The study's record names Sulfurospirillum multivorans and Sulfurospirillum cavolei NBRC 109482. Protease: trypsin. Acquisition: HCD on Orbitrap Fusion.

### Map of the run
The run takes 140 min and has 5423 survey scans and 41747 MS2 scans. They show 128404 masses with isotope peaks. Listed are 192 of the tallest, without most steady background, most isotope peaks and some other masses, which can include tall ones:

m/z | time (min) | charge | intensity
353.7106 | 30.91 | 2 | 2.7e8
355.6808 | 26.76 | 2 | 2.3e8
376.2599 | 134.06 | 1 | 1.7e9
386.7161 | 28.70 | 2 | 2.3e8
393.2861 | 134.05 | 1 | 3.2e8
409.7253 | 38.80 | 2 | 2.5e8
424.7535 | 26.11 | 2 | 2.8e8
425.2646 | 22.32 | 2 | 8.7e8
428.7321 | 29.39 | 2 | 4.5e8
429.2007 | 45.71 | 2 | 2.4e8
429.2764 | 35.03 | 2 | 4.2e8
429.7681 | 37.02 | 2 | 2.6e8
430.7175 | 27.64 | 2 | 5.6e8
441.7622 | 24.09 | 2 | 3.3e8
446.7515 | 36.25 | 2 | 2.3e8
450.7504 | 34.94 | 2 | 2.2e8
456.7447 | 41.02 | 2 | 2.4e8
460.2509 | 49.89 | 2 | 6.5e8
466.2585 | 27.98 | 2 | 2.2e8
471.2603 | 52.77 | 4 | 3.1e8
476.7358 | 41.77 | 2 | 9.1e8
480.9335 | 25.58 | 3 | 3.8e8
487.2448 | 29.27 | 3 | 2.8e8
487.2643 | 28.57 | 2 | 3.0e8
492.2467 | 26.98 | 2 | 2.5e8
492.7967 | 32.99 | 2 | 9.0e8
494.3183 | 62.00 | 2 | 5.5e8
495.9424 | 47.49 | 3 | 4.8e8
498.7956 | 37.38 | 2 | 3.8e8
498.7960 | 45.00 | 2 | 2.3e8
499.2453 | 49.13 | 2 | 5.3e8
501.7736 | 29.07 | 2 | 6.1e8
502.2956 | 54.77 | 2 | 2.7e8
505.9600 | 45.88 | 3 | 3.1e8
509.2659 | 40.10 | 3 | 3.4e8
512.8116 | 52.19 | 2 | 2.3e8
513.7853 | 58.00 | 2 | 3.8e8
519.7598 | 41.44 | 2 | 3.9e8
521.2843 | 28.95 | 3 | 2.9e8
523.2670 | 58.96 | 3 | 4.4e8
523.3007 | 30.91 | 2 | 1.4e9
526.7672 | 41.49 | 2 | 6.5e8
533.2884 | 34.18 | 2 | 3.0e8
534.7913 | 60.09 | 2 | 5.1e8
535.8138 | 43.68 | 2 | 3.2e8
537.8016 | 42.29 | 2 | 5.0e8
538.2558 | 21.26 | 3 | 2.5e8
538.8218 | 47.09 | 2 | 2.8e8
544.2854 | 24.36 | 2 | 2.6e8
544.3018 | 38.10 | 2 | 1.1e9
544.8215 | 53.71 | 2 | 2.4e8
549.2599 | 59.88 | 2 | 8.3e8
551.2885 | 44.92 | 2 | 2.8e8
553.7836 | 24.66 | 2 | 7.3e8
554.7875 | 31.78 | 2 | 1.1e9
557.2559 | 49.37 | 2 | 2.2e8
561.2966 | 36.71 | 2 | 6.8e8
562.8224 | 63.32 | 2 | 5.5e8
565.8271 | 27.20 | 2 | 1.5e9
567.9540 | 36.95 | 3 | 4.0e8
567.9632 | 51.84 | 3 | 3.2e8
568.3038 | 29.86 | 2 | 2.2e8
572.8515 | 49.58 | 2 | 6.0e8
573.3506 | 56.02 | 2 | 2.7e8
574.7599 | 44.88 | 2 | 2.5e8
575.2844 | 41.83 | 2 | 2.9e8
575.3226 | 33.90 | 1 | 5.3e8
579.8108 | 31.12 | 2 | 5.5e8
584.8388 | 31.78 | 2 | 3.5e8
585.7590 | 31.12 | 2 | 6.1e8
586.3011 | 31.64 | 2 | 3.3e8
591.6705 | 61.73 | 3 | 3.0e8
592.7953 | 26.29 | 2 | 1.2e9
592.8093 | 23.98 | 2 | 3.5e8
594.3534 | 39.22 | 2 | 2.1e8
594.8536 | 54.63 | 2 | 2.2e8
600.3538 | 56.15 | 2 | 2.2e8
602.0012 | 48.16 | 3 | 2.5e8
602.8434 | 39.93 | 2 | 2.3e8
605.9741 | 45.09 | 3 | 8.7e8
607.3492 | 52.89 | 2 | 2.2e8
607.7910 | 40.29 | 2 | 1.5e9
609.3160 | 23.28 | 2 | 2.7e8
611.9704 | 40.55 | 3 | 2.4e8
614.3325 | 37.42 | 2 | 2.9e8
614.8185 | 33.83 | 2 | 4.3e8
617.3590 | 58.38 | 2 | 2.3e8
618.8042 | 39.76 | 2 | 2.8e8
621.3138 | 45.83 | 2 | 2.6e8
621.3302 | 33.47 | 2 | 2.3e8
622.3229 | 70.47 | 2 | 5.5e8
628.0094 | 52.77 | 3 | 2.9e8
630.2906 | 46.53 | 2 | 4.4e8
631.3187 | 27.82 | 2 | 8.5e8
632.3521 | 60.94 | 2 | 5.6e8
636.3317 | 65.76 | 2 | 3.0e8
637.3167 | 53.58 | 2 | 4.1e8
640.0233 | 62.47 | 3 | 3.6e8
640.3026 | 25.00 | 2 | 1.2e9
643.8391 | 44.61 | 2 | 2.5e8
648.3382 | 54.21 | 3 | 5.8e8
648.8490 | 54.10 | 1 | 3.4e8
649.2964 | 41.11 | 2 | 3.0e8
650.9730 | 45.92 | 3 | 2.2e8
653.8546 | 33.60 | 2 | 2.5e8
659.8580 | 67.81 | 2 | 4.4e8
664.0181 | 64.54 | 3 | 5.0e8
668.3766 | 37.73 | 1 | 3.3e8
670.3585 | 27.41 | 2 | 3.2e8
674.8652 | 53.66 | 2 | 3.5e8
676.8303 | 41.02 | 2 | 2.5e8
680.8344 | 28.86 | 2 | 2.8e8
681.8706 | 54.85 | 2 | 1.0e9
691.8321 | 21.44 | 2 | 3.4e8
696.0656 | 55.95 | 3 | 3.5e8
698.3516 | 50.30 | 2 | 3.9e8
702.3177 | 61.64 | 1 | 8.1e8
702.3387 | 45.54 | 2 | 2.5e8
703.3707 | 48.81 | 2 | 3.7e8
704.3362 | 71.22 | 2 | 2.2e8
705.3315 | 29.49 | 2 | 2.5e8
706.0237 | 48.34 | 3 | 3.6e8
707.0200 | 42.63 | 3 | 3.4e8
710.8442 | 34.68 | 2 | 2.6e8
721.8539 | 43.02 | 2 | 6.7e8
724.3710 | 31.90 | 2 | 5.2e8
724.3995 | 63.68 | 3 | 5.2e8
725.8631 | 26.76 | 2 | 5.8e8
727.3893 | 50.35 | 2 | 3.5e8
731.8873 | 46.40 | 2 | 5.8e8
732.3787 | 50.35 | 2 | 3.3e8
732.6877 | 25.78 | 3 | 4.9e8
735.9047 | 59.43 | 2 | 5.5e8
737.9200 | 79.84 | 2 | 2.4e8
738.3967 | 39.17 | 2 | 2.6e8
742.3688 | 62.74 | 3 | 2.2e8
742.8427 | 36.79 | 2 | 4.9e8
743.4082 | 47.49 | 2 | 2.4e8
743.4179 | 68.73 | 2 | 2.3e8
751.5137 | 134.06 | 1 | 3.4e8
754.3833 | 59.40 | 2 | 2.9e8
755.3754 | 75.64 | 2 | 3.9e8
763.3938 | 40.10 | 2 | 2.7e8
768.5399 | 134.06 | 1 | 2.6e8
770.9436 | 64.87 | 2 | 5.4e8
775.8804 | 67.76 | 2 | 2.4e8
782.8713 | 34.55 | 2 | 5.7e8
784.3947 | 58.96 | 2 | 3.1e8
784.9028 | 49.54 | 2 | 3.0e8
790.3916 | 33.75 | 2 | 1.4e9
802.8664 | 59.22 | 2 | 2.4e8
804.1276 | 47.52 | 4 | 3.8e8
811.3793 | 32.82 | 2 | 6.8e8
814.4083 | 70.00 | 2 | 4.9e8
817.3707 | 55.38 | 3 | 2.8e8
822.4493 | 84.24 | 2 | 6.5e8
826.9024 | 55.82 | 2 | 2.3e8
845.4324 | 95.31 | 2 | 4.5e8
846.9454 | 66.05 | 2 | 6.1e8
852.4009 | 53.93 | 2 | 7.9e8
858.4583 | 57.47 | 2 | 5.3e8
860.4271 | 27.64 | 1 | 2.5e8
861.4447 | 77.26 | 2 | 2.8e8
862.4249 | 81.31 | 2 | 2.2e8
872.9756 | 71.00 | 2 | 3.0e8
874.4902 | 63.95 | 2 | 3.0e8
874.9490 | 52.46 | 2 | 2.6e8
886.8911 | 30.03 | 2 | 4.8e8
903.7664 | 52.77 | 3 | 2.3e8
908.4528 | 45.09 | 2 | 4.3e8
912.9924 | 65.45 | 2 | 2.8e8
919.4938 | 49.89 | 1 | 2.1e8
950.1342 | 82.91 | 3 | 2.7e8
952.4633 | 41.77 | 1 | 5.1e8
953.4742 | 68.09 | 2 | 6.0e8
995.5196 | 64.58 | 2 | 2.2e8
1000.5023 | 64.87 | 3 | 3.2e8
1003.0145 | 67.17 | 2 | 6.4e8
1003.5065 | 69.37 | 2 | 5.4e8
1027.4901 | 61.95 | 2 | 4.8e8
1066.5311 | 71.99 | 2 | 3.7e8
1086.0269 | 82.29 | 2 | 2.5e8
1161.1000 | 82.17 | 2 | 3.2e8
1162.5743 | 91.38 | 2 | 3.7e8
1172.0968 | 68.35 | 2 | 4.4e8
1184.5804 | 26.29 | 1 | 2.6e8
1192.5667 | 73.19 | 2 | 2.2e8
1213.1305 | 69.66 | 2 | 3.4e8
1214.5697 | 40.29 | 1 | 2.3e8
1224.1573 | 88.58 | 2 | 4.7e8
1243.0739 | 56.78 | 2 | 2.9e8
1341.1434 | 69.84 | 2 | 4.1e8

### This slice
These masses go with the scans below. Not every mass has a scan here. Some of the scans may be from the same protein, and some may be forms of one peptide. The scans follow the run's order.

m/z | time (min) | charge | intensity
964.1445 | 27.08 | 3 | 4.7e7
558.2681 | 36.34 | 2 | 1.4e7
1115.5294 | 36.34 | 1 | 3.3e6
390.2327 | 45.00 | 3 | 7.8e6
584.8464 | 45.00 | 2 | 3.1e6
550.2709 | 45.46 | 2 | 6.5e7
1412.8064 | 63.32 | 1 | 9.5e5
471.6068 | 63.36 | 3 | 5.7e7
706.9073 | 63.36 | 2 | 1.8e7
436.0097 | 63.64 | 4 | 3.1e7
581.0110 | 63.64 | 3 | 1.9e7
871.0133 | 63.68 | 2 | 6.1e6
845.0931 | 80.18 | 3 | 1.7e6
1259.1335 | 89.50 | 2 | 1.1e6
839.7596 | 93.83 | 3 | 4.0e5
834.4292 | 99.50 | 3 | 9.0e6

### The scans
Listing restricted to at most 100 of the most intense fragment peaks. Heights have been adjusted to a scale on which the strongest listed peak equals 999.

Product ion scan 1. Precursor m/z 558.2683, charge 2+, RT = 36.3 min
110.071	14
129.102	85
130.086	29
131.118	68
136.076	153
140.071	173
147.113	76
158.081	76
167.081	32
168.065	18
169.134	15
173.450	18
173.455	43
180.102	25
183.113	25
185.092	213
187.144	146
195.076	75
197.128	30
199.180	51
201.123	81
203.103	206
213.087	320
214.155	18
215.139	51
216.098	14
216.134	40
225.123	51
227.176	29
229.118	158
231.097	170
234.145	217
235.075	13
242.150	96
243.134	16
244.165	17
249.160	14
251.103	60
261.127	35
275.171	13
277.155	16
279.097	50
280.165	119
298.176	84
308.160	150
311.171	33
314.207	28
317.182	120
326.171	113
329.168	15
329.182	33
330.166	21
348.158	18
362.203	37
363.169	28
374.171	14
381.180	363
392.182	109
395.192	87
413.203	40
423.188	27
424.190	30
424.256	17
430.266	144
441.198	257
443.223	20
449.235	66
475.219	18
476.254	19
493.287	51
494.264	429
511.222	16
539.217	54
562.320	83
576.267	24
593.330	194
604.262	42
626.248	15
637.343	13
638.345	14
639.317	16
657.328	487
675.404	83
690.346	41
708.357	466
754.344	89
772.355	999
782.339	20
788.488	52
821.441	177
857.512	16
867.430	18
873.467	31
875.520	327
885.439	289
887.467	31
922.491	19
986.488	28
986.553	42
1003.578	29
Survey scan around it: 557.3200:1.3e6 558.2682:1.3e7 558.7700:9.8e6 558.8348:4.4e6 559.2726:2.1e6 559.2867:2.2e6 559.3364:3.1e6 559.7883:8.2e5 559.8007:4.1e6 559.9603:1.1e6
Plausible peptides:
- ETIDYLM[Oxidation]SK [0.99]
Protein: Pyruvate-ferredoxin/flavodoxin oxidoreductase (por, A0AA86AQI5)
Annotated peaks:
- y1-H2O+, 129.10
- y1-NH3+, 130.09
- immonium Y, 136.08
- y1+, 147.11
- internal-TI-CO, 187.14
- internal-TI-H2O, 197.13
- internal-ID-CO, 201.12
- a2+, 203.10
- b2-H2O+, 213.09
- internal-TI, 215.14
- y2-H2O+, 216.13
- internal-ID, 229.12
- b2+, 231.10
- y2+, 234.15
- internal-M[Oxidation]S, 235.08
- internal-YL-CO, 249.16
- internal-DY-CO, 251.10
- internal-LM[Oxidation], 261.13
- internal-YL, 277.16
- internal-DY, 279.10
- y3-CH4SO+, 317.18
- b3-H2O+, 326.17
- y5++, 329.17
- internal-TID, 330.17
- internal-LM[Oxidation]S, 348.16
- y3-H2O+, 363.17
- y3+, 381.18
- internal-IDY, 392.18
- internal-YLM[Oxidation], 424.19
- y4-CH4SO+, 430.27
- b4-H2O+, 441.20
- y7++, 443.22
- y4-H2O+, 476.25
- y4+, 494.26
- internal-YLM[Oxidation]S, 511.22
- internal-DYLM[Oxidation], 539.22
- y5-CH4SO+, 593.33
- b5-H2O+, 604.26
- y5-H2O+, 639.32
- y5+, 657.33
- y6-CH4SO+, 708.36
- y6-H2O+, 754.34
- y6+, 772.36
- y7-CH4SO+, 821.44
- y7-H2O+, 867.43
- y7+, 885.44
- y8-CH4SO+, 922.49
- y8+, 986.49

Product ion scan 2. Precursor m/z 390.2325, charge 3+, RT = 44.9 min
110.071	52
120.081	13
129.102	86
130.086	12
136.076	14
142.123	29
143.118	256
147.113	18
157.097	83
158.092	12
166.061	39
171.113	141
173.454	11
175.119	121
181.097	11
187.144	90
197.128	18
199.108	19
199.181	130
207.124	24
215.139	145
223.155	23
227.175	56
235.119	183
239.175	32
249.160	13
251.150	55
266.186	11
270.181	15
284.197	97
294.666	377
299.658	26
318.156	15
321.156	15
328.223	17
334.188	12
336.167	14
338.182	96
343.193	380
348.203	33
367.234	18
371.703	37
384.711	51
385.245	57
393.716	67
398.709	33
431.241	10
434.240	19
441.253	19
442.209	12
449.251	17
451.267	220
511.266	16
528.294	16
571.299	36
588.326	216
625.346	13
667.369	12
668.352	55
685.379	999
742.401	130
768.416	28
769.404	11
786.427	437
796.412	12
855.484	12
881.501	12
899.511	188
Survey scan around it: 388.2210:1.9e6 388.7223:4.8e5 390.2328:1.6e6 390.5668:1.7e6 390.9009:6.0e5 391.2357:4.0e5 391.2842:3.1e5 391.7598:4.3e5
Plausible peptides:
- VGLITPHLYR [0.99]
Protein: Pyruvate-ferredoxin/flavodoxin oxidoreductase (por, A0AA86AQI5)
Annotated peaks:
- immonium H, 110.07
- a2+, 129.10
- immonium Y, 136.08
- internal-GL-CO, 143.12
- b2+, 157.10
- y1-NH3+, 158.09
- internal-GL, 171.11
- y1+, 175.12
- internal-TP-H2O, 181.10
- internal-IT-CO, 187.14
- internal-IT-H2O, 197.13
- internal-TP, 199.11
- internal-LI-CO, 199.18
- internal-PH-CO, 207.12
- internal-IT, 215.14
- internal-HL-CO, 223.16
- internal-LI, 227.18
- internal-PH, 235.12
- internal-HL, 251.15
- b3+, 270.18
- internal-GLI, 284.20
- y4++, 294.67
- internal-TPH-H2O, 318.16
- y2-NH3+, 321.16
- internal-LIT, 328.22
- internal-TPH, 336.17
- y2+, 338.18
- y5++, 343.19
- internal-PHL, 348.20
- y6-H2O++, 384.71
- internal-GLIT, 385.25
- y6++, 393.72
- y3-NH3+, 434.24
- y7-H2O++, 441.25
- internal-ITPH, 449.25
- y3+, 451.27
- internal-PHLY, 511.27
- y4-NH3+, 571.30
- y4+, 588.33
- y5-NH3+, 668.35
- y5+, 685.38
- y6-H2O+, 768.42
- y6-NH3+, 769.40
- y6+, 786.43
- y7-H2O+, 881.50
- y7+, 899.51

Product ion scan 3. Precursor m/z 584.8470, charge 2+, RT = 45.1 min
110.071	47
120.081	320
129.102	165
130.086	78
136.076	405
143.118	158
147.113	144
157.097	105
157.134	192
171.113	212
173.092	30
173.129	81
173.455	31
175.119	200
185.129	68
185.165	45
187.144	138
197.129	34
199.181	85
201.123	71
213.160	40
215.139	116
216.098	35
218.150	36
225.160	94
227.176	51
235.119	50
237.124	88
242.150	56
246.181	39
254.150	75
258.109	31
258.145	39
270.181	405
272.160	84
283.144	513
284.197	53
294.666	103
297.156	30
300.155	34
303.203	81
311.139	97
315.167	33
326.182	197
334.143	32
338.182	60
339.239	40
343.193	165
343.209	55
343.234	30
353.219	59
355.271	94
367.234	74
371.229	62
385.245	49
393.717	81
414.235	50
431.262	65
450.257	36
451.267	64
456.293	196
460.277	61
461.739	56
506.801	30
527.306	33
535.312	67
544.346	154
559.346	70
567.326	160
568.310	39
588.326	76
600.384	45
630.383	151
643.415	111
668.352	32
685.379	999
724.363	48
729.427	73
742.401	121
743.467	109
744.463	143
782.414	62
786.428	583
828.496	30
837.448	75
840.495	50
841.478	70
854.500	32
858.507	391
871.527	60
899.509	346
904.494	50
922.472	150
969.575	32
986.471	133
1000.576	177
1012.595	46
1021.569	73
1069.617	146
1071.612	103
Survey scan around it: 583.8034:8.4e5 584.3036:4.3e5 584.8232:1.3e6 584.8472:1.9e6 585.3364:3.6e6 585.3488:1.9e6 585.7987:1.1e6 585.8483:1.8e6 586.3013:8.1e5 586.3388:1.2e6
Same neutral mass as scan 2, in a different charge state and at about the same time. The peaks in common include scan 2's y2+, y3+, y4+, y5+, y5++, y6+, y6++ and y7+.
Plausible peptides:
- VGLITPHLYR [0.99]
Protein: Pyruvate-ferredoxin/flavodoxin oxidoreductase (por, A0AA86AQI5)
Annotated peaks:
- immonium H, 110.07
- a2+, 129.10
- immonium Y, 136.08
- b2+, 157.10
- y1+, 175.12
- b3+, 270.18
- internal-GLI, 284.20
- y2+, 338.18
- y5++, 343.19
- internal-GLIT, 385.25
- y6++, 393.72
- y7++, 450.26
- y3+, 451.27
- y8++, 506.80
- y9++, 535.31
- y4+, 588.33
- y5-NH3+, 668.35
- y5+, 685.38
- y6+, 786.43
- y7+, 899.51
- y8+, 1012.60
- y9+, 1069.62

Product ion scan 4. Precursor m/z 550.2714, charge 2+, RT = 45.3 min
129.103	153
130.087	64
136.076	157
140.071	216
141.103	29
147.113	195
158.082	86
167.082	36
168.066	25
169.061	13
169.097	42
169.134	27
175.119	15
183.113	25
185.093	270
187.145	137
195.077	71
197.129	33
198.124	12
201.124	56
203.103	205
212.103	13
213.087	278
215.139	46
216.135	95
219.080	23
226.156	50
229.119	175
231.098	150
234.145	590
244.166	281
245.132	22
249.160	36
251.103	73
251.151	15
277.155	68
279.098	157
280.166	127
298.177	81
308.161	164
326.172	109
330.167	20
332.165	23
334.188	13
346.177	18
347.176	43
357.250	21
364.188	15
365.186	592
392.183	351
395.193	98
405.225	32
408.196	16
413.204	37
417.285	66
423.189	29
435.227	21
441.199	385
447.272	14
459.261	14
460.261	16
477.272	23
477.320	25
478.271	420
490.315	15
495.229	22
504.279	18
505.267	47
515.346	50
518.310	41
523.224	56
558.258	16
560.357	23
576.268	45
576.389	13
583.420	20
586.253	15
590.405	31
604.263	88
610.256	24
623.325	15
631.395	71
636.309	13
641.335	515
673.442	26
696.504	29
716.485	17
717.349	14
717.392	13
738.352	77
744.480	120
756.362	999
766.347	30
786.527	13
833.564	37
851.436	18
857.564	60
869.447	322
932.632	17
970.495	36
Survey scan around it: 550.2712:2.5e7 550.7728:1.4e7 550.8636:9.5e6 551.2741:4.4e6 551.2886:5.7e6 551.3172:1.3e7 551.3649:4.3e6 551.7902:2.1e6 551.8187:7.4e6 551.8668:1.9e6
Compared with scan 1, this peptide measures about 15.99 Da lighter. The peaks in common include that scan's b2+, y1+ and y2+. Moved by the same mass: that scan's y3+ to 365.19, y4+ to 478.27, y5+ to 641.34, y6+ to 756.36, y7+ to 869.45.
Plausible peptides:
- ETIDYLMSK [0.99]
Protein: Pyruvate-ferredoxin/flavodoxin oxidoreductase (por, A0AA86AQI5)
Annotated peaks:
- y1-H2O+, 129.10
- y1-NH3+, 130.09
- immonium Y, 136.08
- y1+, 147.11
- internal-TI-CO, 187.15
- internal-TI-H2O, 197.13
- internal-ID-CO, 201.12
- a2+, 203.10
- b2-H2O+, 213.09
- internal-TI, 215.14
- y2-H2O+, 216.14
- internal-MS, 219.08
- internal-ID, 229.12
- b2+, 231.10
- y2+, 234.15
- internal-LM, 245.13
- internal-YL-CO, 249.16
- internal-DY-CO, 251.10
- internal-YL, 277.16
- internal-DY, 279.10
- b3-H2O+, 326.17
- internal-TID, 330.17
- internal-LMS, 332.17
- y3-H2O+, 347.18
- y3+, 365.19
- internal-IDY, 392.18
- internal-YLM, 408.20
- y7++, 435.23
- b4-H2O+, 441.20
- y4-H2O+, 460.26
- y4+, 478.27
- internal-YLMS, 495.23
- internal-IDYL, 505.27
- internal-DYLM, 523.22
- b5-H2O+, 604.26
- y5-H2O+, 623.33
- y5+, 641.34
- b6-H2O+, 717.35
- y6-H2O+, 738.35
- y6+, 756.36
- y7-H2O+, 851.44
- y7+, 869.45
- y8+, 970.50

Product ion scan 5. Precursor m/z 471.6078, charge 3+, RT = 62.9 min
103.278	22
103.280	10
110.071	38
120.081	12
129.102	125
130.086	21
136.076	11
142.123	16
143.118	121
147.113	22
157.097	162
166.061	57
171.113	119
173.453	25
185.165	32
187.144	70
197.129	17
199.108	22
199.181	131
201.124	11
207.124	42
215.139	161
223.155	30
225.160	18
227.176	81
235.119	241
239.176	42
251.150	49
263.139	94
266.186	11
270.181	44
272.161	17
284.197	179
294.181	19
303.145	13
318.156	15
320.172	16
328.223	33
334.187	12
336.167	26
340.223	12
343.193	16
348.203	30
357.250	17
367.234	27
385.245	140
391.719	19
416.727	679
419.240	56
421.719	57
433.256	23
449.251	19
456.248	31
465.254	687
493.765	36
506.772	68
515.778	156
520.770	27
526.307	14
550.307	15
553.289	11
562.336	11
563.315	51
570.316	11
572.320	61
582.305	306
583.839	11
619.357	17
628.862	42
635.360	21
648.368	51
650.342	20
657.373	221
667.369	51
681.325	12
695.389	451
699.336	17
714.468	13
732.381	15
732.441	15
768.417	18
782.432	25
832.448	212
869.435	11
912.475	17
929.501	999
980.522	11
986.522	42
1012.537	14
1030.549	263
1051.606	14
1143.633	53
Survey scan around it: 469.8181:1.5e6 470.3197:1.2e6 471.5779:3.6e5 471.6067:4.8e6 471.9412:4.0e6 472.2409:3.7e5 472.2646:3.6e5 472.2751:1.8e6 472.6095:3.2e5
Relative to scan 3, the neutral mass is about 244.12 Da heavier. The peaks in common include scan 3's b2+ and b3+. Moved by the same mass: that scan's y1+ to 419.24 (y3+ here), y2+ to 582.31 (y4+ here), y3+ to 695.39 (y5+ here), y4+ to 832.45 (y6+ here), y5+ to 929.50 (y7+ here).
Plausible peptides:
- VGLITPHLYRPF [0.99]
Protein: Pyruvate-ferredoxin/flavodoxin oxidoreductase (por, A0AA86AQI5)
Annotated peaks:
- immonium H, 110.07
- immonium F, 120.08
- a2+, 129.10
- immonium Y, 136.08
- internal-GL-CO, 143.12
- b2+, 157.10
- internal-GL, 171.11
- internal-IT-CO, 187.14
- internal-IT-H2O, 197.13
- internal-TP, 199.11
- internal-LI-CO, 199.18
- internal-PH-CO, 207.12
- internal-IT, 215.14
- internal-HL-CO, 223.16
- internal-LI, 227.18
- internal-PH, 235.12
- internal-HL, 251.15
- y2+, 263.14
- b3+, 270.18
- internal-GLI, 284.20
- internal-TPH-H2O, 318.16
- internal-YR, 320.17
- internal-LIT, 328.22
- internal-TPH, 336.17
- internal-PHL, 348.20
- internal-GLIT, 385.25
- y6++, 416.73
- y3+, 419.24
- internal-LYR, 433.26
- internal-ITPH, 449.25
- y7++, 465.25
- y8-H2O++, 506.77
- y8++, 515.78
- y9-H2O++, 563.32
- internal-HLYR, 570.32
- y9++, 572.32
- y4+, 582.31
- y10++, 628.86
- y11-H2O++, 648.37
- y11++, 657.37
- internal-PHLYR, 667.37
- y5+, 695.39
- y6+, 832.45
- y7-NH3+, 912.48
- y7+, 929.50
- y8-H2O+, 1012.54
- y8+, 1030.55
- y9+, 1143.63

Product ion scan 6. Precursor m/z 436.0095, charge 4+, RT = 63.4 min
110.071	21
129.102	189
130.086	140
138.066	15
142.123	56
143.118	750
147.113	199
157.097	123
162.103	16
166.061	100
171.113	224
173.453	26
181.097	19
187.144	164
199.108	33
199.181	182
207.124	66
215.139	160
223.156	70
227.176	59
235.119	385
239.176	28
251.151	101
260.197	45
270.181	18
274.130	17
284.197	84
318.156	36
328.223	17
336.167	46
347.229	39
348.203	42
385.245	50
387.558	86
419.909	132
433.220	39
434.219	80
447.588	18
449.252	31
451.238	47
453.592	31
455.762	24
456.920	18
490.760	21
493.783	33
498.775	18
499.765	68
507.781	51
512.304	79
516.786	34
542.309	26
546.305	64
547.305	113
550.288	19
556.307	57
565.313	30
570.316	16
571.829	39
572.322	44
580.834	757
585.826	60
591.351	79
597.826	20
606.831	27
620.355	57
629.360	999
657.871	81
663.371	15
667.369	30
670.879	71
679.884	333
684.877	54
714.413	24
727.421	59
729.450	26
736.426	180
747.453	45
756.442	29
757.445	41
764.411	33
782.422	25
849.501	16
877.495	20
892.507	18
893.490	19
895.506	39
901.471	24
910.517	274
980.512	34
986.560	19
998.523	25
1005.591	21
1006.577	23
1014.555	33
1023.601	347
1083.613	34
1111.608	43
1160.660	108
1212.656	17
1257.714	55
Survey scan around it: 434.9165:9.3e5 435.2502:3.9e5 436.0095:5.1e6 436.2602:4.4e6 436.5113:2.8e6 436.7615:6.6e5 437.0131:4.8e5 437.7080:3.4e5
Relative to scan 5, this peptide measures about 328.21 Da heavier. Recurring here: that scan's b2+ and b3+. Moved by the same mass: scan 5's y2+ to 591.35 (y5+ here), y3+ to 747.45 (y6+ here), y4+ to 910.52 (y7+ here), y5+ to 1023.60 (y8+ here), y6+ to 1160.66 (y9+ here).
Plausible peptides:
- VGLITPHLYRPFSIK [0.99]
Protein: Pyruvate-ferredoxin/flavodoxin oxidoreductase (por, A0AA86AQI5)
Annotated peaks:
- immonium H, 110.07
- a2+, 129.10
- y1-NH3+, 130.09
- internal-GL-CO, 143.12
- y1+, 147.11
- b2+, 157.10
- internal-GL, 171.11
- internal-TP-H2O, 181.10
- internal-IT-CO, 187.14
- internal-TP, 199.11
- internal-LI-CO, 199.18
- internal-PH-CO, 207.12
- internal-IT, 215.14
- internal-HL-CO, 223.16
- internal-LI, 227.18
- internal-PH, 235.12
- internal-HL, 251.15
- y2+, 260.20
- b3+, 270.18
- internal-GLI, 284.20
- internal-TPH-H2O, 318.16
- internal-LIT, 328.22
- internal-TPH, 336.17
- y3+, 347.23
- internal-PHL, 348.20
- internal-GLIT, 385.25
- y9+++, 387.56
- y10+++, 419.91
- internal-ITPH, 449.25
- y11+++, 453.59
- y7++, 455.76
- y8++, 512.30
- internal-HLYR, 570.32
- y9-H2O++, 571.83
- y9-NH3++, 572.32
- y9++, 580.83
- y5+, 591.35
- y10-H2O++, 620.36
- y10++, 629.36
- internal-PHLYR, 667.37
- y11-H2O++, 670.88
- y11++, 679.88
- y12-H2O++, 727.42
- y12++, 736.43
- y6+, 747.45
- y7-H2O+, 892.51
- y7-NH3+, 893.49
- y7+, 910.52
- y8-H2O+, 1005.59
- y8-NH3+, 1006.58
- y8+, 1023.60
- y9+, 1160.66
- y10+, 1257.71

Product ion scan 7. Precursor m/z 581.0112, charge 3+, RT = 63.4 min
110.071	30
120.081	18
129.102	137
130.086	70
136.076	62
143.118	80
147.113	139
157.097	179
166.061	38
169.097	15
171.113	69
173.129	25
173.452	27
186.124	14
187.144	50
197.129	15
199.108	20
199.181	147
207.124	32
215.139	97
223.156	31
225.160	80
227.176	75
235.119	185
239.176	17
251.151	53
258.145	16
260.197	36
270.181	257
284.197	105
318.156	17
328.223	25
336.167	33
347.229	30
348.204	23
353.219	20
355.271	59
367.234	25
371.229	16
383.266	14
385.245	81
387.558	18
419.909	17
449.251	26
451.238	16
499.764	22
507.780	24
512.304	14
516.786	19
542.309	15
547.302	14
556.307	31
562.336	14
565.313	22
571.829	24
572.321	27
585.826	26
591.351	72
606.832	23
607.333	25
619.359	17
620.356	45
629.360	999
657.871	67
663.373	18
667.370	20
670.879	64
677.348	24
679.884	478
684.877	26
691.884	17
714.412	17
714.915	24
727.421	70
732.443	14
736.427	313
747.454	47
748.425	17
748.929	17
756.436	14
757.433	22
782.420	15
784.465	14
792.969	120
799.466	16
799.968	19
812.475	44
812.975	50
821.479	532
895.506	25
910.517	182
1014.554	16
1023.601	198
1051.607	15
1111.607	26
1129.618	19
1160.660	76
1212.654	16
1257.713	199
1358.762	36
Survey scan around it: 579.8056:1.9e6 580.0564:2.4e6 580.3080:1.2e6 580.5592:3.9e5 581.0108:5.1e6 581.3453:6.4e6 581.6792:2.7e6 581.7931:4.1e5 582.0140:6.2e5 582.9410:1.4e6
Same neutral mass as scan 6, at another charge and at about the same time. The peaks in common include scan 6's y7+, y8+, y8++, y9+, y10+, y10++, y11++ and y12++.
Plausible peptides:
- VGLITPHLYRPFSIK [0.99]
Protein: Pyruvate-ferredoxin/flavodoxin oxidoreductase (por, A0AA86AQI5)
Annotated peaks:
- immonium H, 110.07
- immonium F, 120.08
- a2+, 129.10
- y1-NH3+, 130.09
- immonium Y, 136.08
- internal-GL-CO, 143.12
- y1+, 147.11
- b2+, 157.10
- internal-GL, 171.11
- internal-IT-CO, 187.14
- internal-IT-H2O, 197.13
- internal-TP, 199.11
- internal-LI-CO, 199.18
- internal-PH-CO, 207.12
- internal-IT, 215.14
- internal-HL-CO, 223.16
- internal-LI, 227.18
- internal-PH, 235.12
- internal-HL, 251.15
- y2+, 260.20
- b3+, 270.18
- internal-GLI, 284.20
- internal-TPH-H2O, 318.16
- internal-LIT, 328.22
- internal-TPH, 336.17
- y3+, 347.23
- internal-PHL, 348.20
- a4+, 355.27
- b4+, 383.27
- internal-GLIT, 385.25
- internal-ITPH, 449.25
- y8++, 512.30
- y9-H2O++, 571.83
- y9-NH3++, 572.32
- y5+, 591.35
- y10-H2O++, 620.36
- y10++, 629.36
- internal-PHLYR, 667.37
- y11-H2O++, 670.88
- y11++, 679.88
- y12-H2O++, 727.42
- y12++, 736.43
- y6+, 747.45
- y13++, 792.97
- y14-H2O++, 812.48
- y14-H2O++ isotope, 812.98
- y14++, 821.48
- y7+, 910.52
- y8+, 1023.60
- y9+, 1160.66
- y10+, 1257.71
- y11+, 1358.76

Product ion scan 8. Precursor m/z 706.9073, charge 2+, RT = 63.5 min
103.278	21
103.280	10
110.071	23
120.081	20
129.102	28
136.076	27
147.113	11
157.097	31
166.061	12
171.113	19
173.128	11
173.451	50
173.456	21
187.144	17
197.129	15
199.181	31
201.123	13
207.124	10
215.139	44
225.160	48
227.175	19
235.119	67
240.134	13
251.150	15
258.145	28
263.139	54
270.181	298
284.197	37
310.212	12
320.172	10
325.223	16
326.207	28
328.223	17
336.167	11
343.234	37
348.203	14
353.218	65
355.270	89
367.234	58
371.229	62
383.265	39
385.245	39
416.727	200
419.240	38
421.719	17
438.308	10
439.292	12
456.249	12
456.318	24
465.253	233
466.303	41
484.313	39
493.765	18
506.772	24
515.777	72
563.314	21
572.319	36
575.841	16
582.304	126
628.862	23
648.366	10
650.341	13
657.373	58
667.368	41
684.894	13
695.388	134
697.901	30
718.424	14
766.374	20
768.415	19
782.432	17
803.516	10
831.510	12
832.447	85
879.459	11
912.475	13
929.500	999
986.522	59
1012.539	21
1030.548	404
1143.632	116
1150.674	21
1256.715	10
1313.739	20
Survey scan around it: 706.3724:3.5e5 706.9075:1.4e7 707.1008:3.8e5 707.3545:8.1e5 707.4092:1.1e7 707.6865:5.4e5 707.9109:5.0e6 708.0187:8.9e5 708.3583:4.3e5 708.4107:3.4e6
Same neutral mass as scan 5, at another charge. The peaks in common include scan 5's y7+, y7++, y8+, y8++, y9+, y9++, y10++ and y11++.
Plausible peptides:
- VGLITPHLYRPF [0.99]
Protein: Pyruvate-ferredoxin/flavodoxin oxidoreductase (por, A0AA86AQI5)
Annotated peaks:
- immonium H, 110.07
- immonium F, 120.08
- a2+, 129.10
- immonium Y, 136.08
- b2+, 157.10
- internal-GL, 171.11
- internal-IT-CO, 187.14
- internal-IT-H2O, 197.13
- internal-LI-CO, 199.18
- internal-PH-CO, 207.12
- internal-IT, 215.14
- internal-LI, 227.18
- internal-PH, 235.12
- internal-HL, 251.15
- y2+, 263.14
- b3+, 270.18
- internal-GLI, 284.20
- internal-LIT-H2O, 310.21
- internal-YR, 320.17
- internal-LIT, 328.22
- internal-TPH, 336.17
- internal-PHL, 348.20
- a4+, 355.27
- b4+, 383.27
- internal-GLIT, 385.25
- y6++, 416.73
- y3+, 419.24
- a5+, 456.32
- y7++, 465.25
- b5-H2O+, 466.30
- b5+, 484.31
- y8-H2O++, 506.77
- y8++, 515.78
- y9-H2O++, 563.31
- y9++, 572.32
- b10++, 575.84
- y4+, 582.30
- y10++, 628.86
- y11-H2O++, 648.37
- y11++, 657.37
- internal-PHLYR, 667.37
- y5+, 695.39
- p-H2O++, 697.90
- b7+, 718.42
- a8+, 803.52
- b8+, 831.51
- y6+, 832.45
- y7-NH3+, 912.48
- y7+, 929.50
- y8-H2O+, 1012.54
- y8+, 1030.55
- y9+, 1143.63
- b10+, 1150.67
- y10+, 1256.72
- y11+, 1313.74

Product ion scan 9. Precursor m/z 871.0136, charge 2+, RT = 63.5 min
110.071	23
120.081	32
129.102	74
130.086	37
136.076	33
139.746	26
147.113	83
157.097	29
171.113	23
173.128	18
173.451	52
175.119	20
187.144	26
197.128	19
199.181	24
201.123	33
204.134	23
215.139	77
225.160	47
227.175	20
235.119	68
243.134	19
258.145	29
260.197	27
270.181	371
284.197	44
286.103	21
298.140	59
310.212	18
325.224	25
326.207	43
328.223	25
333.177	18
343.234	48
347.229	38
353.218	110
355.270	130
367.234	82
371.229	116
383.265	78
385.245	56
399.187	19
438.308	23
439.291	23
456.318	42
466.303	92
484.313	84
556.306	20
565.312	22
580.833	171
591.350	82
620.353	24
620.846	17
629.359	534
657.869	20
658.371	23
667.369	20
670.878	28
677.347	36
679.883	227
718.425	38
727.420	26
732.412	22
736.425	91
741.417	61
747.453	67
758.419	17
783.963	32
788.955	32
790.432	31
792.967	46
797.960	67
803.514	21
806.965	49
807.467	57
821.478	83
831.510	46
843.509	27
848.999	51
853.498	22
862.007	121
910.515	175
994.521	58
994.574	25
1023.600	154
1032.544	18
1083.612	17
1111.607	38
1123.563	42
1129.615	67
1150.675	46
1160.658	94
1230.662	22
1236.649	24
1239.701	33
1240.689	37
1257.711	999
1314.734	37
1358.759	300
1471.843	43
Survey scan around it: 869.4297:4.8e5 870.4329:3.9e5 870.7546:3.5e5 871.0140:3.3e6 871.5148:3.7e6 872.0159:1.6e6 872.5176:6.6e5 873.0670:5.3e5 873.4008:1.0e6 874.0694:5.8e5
Same neutral mass as scan 7, at another charge and at about the same time. Recurring here: scan 7's y9+, y10+, y10++, y11+, y11++, y12++, y13++ and y14++.
Plausible peptides:
- VGLITPHLYRPFSIK [0.99]
Protein: Pyruvate-ferredoxin/flavodoxin oxidoreductase (por, A0AA86AQI5)
Annotated peaks:
- immonium H, 110.07
- immonium F, 120.08
- a2+, 129.10
- y1-NH3+, 130.09
- immonium Y, 136.08
- y1+, 147.11
- b2+, 157.10
- internal-GL, 171.11
- internal-SI-CO, 173.13
- internal-IT-CO, 187.14
- internal-IT-H2O, 197.13
- internal-LI-CO, 199.18
- internal-SI, 201.12
- internal-IT, 215.14
- internal-LI, 227.18
- internal-PH, 235.12
- y2+, 260.20
- b3+, 270.18
- internal-GLI, 284.20
- internal-LIT-H2O, 310.21
- internal-LIT, 328.22
- y3+, 347.23
- a4+, 355.27
- b4+, 383.27
- internal-GLIT, 385.25
- a5+, 456.32
- b5-H2O+, 466.30
- b5+, 484.31
- y9++, 580.83
- y5+, 591.35
- y10-H2O++, 620.35
- y10-NH3++, 620.85
- y10++, 629.36
- internal-PHLYR, 667.37
- y11-H2O++, 670.88
- y11++, 679.88
- b7+, 718.43
- y12-H2O++, 727.42
- b13-H2O++, 732.41
- y12++, 736.43
- b13++, 741.42
- y6+, 747.45
- y13-H2O++, 783.96
- b14-H2O++, 788.96
- y13++, 792.97
- b14++, 797.96
- a8+, 803.51
- y14++, 821.48
- b8+, 831.51
- p-H2O++, 862.01
- y7+, 910.52
- b9+, 994.57
- y8+, 1023.60
- b10+, 1150.68
- y9+, 1160.66
- y10-H2O+, 1239.70
- y10-NH3+, 1240.69
- y10+, 1257.71
- y11+, 1358.76
- y12+, 1471.84

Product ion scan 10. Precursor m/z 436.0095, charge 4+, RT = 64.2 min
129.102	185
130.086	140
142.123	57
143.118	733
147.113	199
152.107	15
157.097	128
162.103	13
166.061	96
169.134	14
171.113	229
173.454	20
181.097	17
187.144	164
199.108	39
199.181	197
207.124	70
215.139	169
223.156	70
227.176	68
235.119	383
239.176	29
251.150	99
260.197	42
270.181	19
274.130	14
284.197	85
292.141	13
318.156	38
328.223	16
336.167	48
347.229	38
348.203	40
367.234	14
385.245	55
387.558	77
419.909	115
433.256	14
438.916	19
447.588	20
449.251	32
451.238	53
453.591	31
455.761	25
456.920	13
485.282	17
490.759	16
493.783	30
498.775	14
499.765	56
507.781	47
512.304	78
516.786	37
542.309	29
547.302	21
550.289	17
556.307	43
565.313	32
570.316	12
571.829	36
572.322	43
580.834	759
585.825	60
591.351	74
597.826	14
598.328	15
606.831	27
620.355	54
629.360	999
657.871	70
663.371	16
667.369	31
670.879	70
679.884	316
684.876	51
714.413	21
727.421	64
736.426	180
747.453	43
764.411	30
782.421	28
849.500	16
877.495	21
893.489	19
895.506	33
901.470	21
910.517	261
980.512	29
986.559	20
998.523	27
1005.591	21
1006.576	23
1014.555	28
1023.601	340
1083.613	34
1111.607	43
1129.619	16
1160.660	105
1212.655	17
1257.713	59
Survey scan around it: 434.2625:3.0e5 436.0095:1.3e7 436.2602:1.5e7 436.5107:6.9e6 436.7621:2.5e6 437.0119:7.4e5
The same precursor as scan 6. The peaks in common include that scan's y9++, y9+++, y10+, y10++, y10+++, y11++, y11+++ and y12++.
Plausible peptides:
- VGLITPHLYRPFSIK [0.99]
Protein: Pyruvate-ferredoxin/flavodoxin oxidoreductase (por, A0AA86AQI5)
Annotated peaks:
- a2+, 129.10
- y1-NH3+, 130.09
- internal-GL-CO, 143.12
- y1+, 147.11
- b2+, 157.10
- internal-GL, 171.11
- internal-TP-H2O, 181.10
- internal-IT-CO, 187.14
- internal-TP, 199.11
- internal-LI-CO, 199.18
- internal-PH-CO, 207.12
- internal-IT, 215.14
- internal-HL-CO, 223.16
- internal-LI, 227.18
- internal-PH, 235.12
- internal-HL, 251.15
- y2+, 260.20
- b3+, 270.18
- internal-GLI, 284.20
- internal-TPH-H2O, 318.16
- internal-LIT, 328.22
- internal-TPH, 336.17
- y3+, 347.23
- internal-PHL, 348.20
- internal-GLIT, 385.25
- y9+++, 387.56
- y10+++, 419.91
- internal-LYR, 433.26
- internal-ITPH, 449.25
- y11+++, 453.59
- y7++, 455.76
- y8++, 512.30
- internal-HLYR, 570.32
- y9-H2O++, 571.83
- y9-NH3++, 572.32
- y9++, 580.83
- y5+, 591.35
- y10-H2O++, 620.36
- y10++, 629.36
- internal-PHLYR, 667.37
- y11-H2O++, 670.88
- y11++, 679.88
- y12-H2O++, 727.42
- y12++, 736.43
- y6+, 747.45
- y7-NH3+, 893.49
- y7+, 910.52
- y8-H2O+, 1005.59
- y8-NH3+, 1006.58
- y8+, 1023.60
- y9+, 1160.66
- y10+, 1257.71

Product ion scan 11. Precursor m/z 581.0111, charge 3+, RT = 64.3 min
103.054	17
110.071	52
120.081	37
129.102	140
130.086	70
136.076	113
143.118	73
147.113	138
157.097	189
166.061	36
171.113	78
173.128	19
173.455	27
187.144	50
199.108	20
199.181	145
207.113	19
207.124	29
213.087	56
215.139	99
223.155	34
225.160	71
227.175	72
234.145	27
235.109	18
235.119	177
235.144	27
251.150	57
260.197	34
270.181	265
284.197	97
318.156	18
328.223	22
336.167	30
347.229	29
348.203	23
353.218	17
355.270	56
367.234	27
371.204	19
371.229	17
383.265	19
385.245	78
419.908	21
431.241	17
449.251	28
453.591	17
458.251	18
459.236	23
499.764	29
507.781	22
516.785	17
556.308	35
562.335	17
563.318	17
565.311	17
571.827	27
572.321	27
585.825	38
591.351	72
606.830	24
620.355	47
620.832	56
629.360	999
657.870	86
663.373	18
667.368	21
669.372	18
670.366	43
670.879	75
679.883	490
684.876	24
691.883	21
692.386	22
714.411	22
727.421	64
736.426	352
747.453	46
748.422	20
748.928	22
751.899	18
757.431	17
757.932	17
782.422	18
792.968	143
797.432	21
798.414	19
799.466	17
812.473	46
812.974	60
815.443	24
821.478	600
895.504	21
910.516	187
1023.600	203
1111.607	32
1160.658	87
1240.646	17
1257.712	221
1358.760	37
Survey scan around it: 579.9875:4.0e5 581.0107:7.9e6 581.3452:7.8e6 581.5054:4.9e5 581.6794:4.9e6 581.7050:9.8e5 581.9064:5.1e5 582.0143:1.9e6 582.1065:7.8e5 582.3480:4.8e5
Same precursor as scan 7. Shared peaks include that scan's y9+, y10+, y10++, y11+, y11++, y12++, y13++ and y14++.
Plausible peptides:
- VGLITPHLYRPFSIK [0.99]
Protein: Pyruvate-ferredoxin/flavodoxin oxidoreductase (por, A0AA86AQI5)
Annotated peaks:
- immonium H, 110.07
- immonium F, 120.08
- a2+, 129.10
- y1-NH3+, 130.09
- immonium Y, 136.08
- internal-GL-CO, 143.12
- y1+, 147.11
- b2+, 157.10
- internal-GL, 171.11
- internal-IT-CO, 187.14
- internal-TP, 199.11
- internal-LI-CO, 199.18
- internal-FS-CO, 207.11
- internal-PH-CO, 207.12
- internal-IT, 215.14
- internal-HL-CO, 223.16
- internal-LI, 227.18
- internal-FS, 235.11
- internal-PH, 235.12
- internal-HL, 251.15
- y2+, 260.20
- b3+, 270.18
- internal-GLI, 284.20
- internal-TPH-H2O, 318.16
- internal-LIT, 328.22
- internal-TPH, 336.17
- y3+, 347.23
- internal-PHL, 348.20
- a4+, 355.27
- b4+, 383.27
- internal-GLIT, 385.25
- internal-ITPH, 449.25
- y9-H2O++, 571.83
- y9-NH3++, 572.32
- y5+, 591.35
- y10-H2O++, 620.36
- y10++, 629.36
- internal-PHLYR, 667.37
- y11-H2O++, 670.88
- y11++, 679.88
- y12-H2O++, 727.42
- y12++, 736.43
- y6+, 747.45
- y13++, 792.97
- y14-H2O++, 812.47
- y14-H2O++ isotope, 812.97
- y14++, 821.48
- y7+, 910.52
- y8+, 1023.60
- y9+, 1160.66
- y10+, 1257.71
- y11+, 1358.76

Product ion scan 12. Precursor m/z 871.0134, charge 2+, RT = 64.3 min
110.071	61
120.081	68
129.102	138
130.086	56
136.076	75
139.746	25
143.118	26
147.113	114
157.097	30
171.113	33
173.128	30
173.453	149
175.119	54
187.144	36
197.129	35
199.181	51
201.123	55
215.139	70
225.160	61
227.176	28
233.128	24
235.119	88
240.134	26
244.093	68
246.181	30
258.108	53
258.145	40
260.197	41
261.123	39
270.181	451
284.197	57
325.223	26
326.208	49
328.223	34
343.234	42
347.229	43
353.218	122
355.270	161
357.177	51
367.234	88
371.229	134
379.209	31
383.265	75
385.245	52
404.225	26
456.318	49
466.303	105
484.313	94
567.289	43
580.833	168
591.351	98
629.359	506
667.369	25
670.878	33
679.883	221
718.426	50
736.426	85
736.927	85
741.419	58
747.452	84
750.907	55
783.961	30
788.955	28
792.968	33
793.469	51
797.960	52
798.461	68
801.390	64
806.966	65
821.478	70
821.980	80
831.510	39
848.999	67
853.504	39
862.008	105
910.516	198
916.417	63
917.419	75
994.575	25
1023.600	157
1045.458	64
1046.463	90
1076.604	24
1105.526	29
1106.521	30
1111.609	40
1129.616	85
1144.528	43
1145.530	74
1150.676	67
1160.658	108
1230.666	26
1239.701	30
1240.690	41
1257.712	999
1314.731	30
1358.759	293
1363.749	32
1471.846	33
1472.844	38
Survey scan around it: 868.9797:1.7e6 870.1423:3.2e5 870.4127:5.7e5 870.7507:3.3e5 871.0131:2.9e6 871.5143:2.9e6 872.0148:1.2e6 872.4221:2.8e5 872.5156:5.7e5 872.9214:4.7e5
The same precursor as scan 9. Recurring here: that scan's y10+, y10++, y11+, y11++, y12+, y12++, y13++ and y14++.
Plausible peptides:
- VGLITPHLYRPFSIK [0.99]
Protein: Pyruvate-ferredoxin/flavodoxin oxidoreductase (por, A0AA86AQI5)
Annotated peaks:
- immonium H, 110.07
- immonium F, 120.08
- a2+, 129.10
- y1-NH3+, 130.09
- immonium Y, 136.08
- internal-GL-CO, 143.12
- y1+, 147.11
- b2+, 157.10
- internal-GL, 171.11
- internal-SI-CO, 173.13
- internal-IT-CO, 187.14
- internal-IT-H2O, 197.13
- internal-LI-CO, 199.18
- internal-SI, 201.12
- internal-IT, 215.14
- internal-LI, 227.18
- internal-PH, 235.12
- y2+, 260.20
- b3+, 270.18
- internal-GLI, 284.20
- internal-LIT, 328.22
- y3+, 347.23
- a4+, 355.27
- b4+, 383.27
- internal-GLIT, 385.25
- a5+, 456.32
- b5-H2O+, 466.30
- b5+, 484.31
- y9++, 580.83
- y5+, 591.35
- y10++, 629.36
- internal-PHLYR, 667.37
- y11-H2O++, 670.88
- y11++, 679.88
- b7+, 718.43
- y12++, 736.43
- y12++ isotope, 736.93
- b13++, 741.42
- y6+, 747.45
- y13-H2O++, 783.96
- b14-H2O++, 788.96
- y13++, 792.97
- y13++ isotope, 793.47
- b14++, 797.96
- b14++ isotope, 798.46
- y14++, 821.48
- y14++ isotope, 821.98
- b8+, 831.51
- p-H2O++, 862.01
- y7+, 910.52
- b9+, 994.58
- y8+, 1023.60
- b10+, 1150.68
- y9+, 1160.66
- y10-H2O+, 1239.70
- y10-NH3+, 1240.69
- y10+, 1257.71
- y11+, 1358.76
- y12+, 1471.85
- y12+ isotope, 1472.84

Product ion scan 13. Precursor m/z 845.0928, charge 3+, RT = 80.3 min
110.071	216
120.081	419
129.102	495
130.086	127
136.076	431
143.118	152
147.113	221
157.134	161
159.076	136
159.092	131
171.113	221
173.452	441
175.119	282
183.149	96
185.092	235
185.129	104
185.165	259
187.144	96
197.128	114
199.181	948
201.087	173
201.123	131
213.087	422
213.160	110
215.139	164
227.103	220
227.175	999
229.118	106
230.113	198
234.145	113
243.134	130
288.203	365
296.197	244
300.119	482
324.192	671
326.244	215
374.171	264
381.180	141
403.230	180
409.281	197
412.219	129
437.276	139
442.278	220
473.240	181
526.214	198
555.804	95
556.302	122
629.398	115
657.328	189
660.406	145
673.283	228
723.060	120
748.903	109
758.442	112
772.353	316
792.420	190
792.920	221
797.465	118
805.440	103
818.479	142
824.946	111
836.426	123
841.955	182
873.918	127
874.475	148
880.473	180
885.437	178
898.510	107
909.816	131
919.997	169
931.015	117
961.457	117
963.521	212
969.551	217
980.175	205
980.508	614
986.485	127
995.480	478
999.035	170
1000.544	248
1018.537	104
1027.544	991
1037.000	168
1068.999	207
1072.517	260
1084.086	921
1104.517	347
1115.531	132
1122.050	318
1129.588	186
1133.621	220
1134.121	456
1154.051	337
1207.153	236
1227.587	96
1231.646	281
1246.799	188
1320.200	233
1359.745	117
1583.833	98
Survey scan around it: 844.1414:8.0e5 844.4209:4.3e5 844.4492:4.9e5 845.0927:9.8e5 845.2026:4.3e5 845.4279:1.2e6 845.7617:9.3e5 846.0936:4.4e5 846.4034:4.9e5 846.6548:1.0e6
Compared with scan 1, this peptide measures about 1417.73 Da heavier. The peaks in common include scan 1's y1+, y2+, y3+, y5+, y6+, y7+ and y8+.
Plausible peptides:
- IIVAM[Oxidation]GSVTEC[Carbamidomethyl]LKETIDYLM[Oxidation]SK [0.99]
Protein: Pyruvate-ferredoxin/flavodoxin oxidoreductase (por, A0AA86AQI5)
Annotated peaks:
- y1-H2O+, 129.10
- y1-NH3+, 130.09
- immonium Y, 136.08
- y1+, 147.11
- a2+, 199.18
- b2+, 227.18
- y2+, 234.15
- b3+, 326.24
- y3+, 381.18
- y5+, 657.33
- y6+, 772.35
- y14++, 873.92
- y7+, 885.44
- y8+, 986.49
- y17++, 995.48
- y18-CH4SO++, 1037.00
- y18++, 1069.00
- y19-CH4SO++, 1072.52
- y19++, 1104.52
- y9+, 1115.53
- y20-CH4SO++, 1122.05
- y20++, 1154.05

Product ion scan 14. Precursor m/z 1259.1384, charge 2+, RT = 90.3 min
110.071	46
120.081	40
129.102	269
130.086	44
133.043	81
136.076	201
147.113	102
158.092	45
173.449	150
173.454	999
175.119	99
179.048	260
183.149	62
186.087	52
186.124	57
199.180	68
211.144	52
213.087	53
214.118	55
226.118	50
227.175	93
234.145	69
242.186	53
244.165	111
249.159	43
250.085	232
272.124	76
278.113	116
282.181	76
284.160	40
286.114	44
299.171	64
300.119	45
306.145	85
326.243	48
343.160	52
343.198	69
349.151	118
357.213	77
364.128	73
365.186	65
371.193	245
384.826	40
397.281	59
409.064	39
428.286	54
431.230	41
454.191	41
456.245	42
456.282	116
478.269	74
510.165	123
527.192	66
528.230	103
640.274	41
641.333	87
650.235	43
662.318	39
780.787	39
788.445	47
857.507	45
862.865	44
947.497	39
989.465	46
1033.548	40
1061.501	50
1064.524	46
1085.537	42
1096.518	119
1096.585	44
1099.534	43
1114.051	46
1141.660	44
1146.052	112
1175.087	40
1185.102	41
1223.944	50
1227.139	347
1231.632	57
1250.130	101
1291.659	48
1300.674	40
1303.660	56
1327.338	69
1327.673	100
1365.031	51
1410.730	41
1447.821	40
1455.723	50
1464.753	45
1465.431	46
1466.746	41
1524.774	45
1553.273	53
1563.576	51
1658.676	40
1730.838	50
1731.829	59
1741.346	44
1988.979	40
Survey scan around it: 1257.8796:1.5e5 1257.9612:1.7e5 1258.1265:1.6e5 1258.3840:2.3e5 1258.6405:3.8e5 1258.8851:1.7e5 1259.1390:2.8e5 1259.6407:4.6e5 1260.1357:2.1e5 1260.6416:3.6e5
Relative to scan 13, this peptide measures about 15.99 Da lighter. Recurring here: that scan's b2+, b3+, y1+ and y2+. Moved by the same mass, divided by the ion's charge: scan 13's y3+ to 365.19, y5+ to 641.33, y9+ to 1099.53, y19++ to 1096.52, y20++ to 1146.05.
Plausible peptides:
- IIVAM[Oxidation]GSVTEC[Carbamidomethyl]LKETIDYLMSK [0.90]
Protein: Pyruvate-ferredoxin/flavodoxin oxidoreductase (por, A0AA86AQI5)
Annotated peaks:
- y1-H2O+, 129.10
- y1-NH3+, 130.09
- immonium C(cam), 133.04
- immonium Y, 136.08
- y1+, 147.11
- a2+, 199.18
- b2+, 227.18
- y2+, 234.15
- b3+, 326.24
- y3+, 365.19
- b4+, 397.28
- y4+, 478.27
- y5+, 641.33
- y19-CH4SO++, 1064.52
- y19++, 1096.52
- y9+, 1099.53
- y20-CH4SO++, 1114.05
- y20++, 1146.05
- p-CH4SO++, 1227.14
- p-H2O++, 1250.13
- y14+, 1730.84
- y14+ isotope, 1731.83

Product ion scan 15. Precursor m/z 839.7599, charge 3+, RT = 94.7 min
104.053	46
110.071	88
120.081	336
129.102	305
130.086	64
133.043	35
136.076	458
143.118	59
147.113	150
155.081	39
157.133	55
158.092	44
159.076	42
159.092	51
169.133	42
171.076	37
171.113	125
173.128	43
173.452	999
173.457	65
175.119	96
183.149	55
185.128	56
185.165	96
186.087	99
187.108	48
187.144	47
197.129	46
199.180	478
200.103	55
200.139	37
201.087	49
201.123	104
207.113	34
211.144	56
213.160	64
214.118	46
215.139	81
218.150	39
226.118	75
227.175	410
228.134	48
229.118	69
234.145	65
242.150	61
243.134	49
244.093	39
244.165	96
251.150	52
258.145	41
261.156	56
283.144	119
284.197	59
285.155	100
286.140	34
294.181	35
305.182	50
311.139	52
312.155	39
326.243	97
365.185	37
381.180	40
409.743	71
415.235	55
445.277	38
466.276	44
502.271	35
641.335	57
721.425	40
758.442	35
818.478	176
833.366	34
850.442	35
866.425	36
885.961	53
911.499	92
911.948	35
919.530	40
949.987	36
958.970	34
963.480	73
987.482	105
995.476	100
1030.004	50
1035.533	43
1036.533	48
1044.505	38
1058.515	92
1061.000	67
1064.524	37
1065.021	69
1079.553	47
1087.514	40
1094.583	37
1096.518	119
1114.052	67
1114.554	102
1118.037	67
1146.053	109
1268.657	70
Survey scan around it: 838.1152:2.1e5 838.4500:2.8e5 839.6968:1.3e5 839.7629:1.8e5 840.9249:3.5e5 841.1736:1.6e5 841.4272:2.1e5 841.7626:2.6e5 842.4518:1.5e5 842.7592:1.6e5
Same neutral mass as scan 14, in a different charge state, but 4 min later. The peaks in common include that scan's b2+, b3+, y1+, y2+, y3+, y5+, y19++ and y20++.
Plausible peptides:
- IIVAM[Oxidation]GSVTEC[Carbamidomethyl]LKETIDYLMSK [0.90]
Protein: Pyruvate-ferredoxin/flavodoxin oxidoreductase (por, A0AA86AQI5)
Annotated peaks:
- immonium M, 104.05
- y1-H2O+, 129.10
- y1-NH3+, 130.09
- immonium C(cam), 133.04
- immonium Y, 136.08
- y1+, 147.11
- a2+, 199.18
- b2+, 227.18
- y2+, 234.15
- internal-IVA, 284.20
- b3+, 326.24
- y3+, 365.19
- y5+, 641.34
- y16++, 958.97
- y17++, 987.48
- y18++, 1061.00
- y19-CH4SO++, 1064.52
- y19-CH4SO++ isotope, 1065.02
- y19-H2O++, 1087.51
- y19++, 1096.52
- y20-CH4SO++, 1114.05
- y20-CH4SO++ isotope, 1114.55
- y20++, 1146.05

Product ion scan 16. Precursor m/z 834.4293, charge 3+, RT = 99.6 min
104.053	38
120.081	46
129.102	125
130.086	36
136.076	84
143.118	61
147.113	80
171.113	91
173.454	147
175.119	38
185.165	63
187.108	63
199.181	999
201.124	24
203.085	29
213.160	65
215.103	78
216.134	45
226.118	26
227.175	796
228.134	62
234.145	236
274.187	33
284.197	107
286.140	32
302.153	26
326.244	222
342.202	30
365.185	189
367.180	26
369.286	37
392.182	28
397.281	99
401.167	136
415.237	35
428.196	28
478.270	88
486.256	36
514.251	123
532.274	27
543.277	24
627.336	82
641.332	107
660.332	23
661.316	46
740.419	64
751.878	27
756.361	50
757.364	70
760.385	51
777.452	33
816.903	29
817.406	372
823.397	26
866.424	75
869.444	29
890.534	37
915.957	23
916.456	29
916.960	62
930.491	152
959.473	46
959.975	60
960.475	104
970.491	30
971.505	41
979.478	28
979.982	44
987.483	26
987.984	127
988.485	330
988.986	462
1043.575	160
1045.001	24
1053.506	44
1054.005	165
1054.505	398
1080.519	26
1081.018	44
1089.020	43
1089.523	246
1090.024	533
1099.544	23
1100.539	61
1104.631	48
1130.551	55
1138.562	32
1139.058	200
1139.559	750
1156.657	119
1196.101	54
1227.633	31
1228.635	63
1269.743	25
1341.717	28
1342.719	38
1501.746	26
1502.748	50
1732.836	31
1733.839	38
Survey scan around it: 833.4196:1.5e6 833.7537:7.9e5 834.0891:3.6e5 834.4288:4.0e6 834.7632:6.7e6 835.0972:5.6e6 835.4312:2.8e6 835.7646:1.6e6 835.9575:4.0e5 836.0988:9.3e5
Against scan 15, this peptide measures about 15.99 Da lighter. Shared peaks include that scan's b2+, b3+, y1+, y2+, y3+, y5+ and y17++.
Plausible peptides:
- IIVAMGSVTEC[Carbamidomethyl]LKETIDYLMSK [0.99]
Protein: Pyruvate-ferredoxin/flavodoxin oxidoreductase (por, A0AA86AQI5)
Annotated peaks:
- immonium M, 104.05
- y1-H2O+, 129.10
- y1-NH3+, 130.09
- immonium Y, 136.08
- y1+, 147.11
- a2+, 199.18
- y2-H2O+, 216.13
- b2+, 227.18
- y2+, 234.15
- internal-IVA, 284.20
- internal-VAM, 302.15
- b3+, 326.24
- y3+, 365.19
- a4+, 369.29
- internal-IDY, 392.18
- b4+, 397.28
- internal-IVAM, 415.24
- y4+, 478.27
- y5+, 641.33
- y6+, 756.36
- y7+, 869.44
- y8+, 970.49
- y17++, 987.48
- y9+, 1099.54
- y10+, 1227.63

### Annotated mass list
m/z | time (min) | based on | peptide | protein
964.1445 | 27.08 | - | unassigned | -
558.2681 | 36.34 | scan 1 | ETIDYLM[Oxidation]SK | por
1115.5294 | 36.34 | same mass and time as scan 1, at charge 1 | ETIDYLM[Oxidation]SK | por
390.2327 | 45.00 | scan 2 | VGLITPHLYR | por
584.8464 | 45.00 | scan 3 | VGLITPHLYR | por
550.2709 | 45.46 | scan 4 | ETIDYLMSK | por
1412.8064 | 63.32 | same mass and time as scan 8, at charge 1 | VGLITPHLYRPF | por
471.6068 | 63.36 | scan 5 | VGLITPHLYRPF | por
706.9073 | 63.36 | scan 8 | VGLITPHLYRPF | por
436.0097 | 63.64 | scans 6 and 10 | VGLITPHLYRPFSIK | por
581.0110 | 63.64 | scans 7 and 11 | VGLITPHLYRPFSIK | por
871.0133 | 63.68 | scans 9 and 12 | VGLITPHLYRPFSIK | por
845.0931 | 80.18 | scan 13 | IIVAM[Oxidation]GSVTEC[Carbamidomethyl]LKETIDYLM[Oxidation]SK | por
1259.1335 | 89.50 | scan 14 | IIVAM[Oxidation]GSVTEC[Carbamidomethyl]LKETIDYLMSK | por
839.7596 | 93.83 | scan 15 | IIVAM[Oxidation]GSVTEC[Carbamidomethyl]LKETIDYLMSK | por
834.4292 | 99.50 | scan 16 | IIVAMGSVTEC[Carbamidomethyl]LKETIDYLMSK | por

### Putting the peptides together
- Scans 1, 2, 3, 4, 5, 6, 7, 8, 9, 10, 11, 12, 13, 14, 15 and 16: 5 peptides of Pyruvate-ferredoxin/flavodoxin oxidoreductase (por, A0AA86AQI5). These scans cover residues 272-293 and 297-311 of its 1187 residues.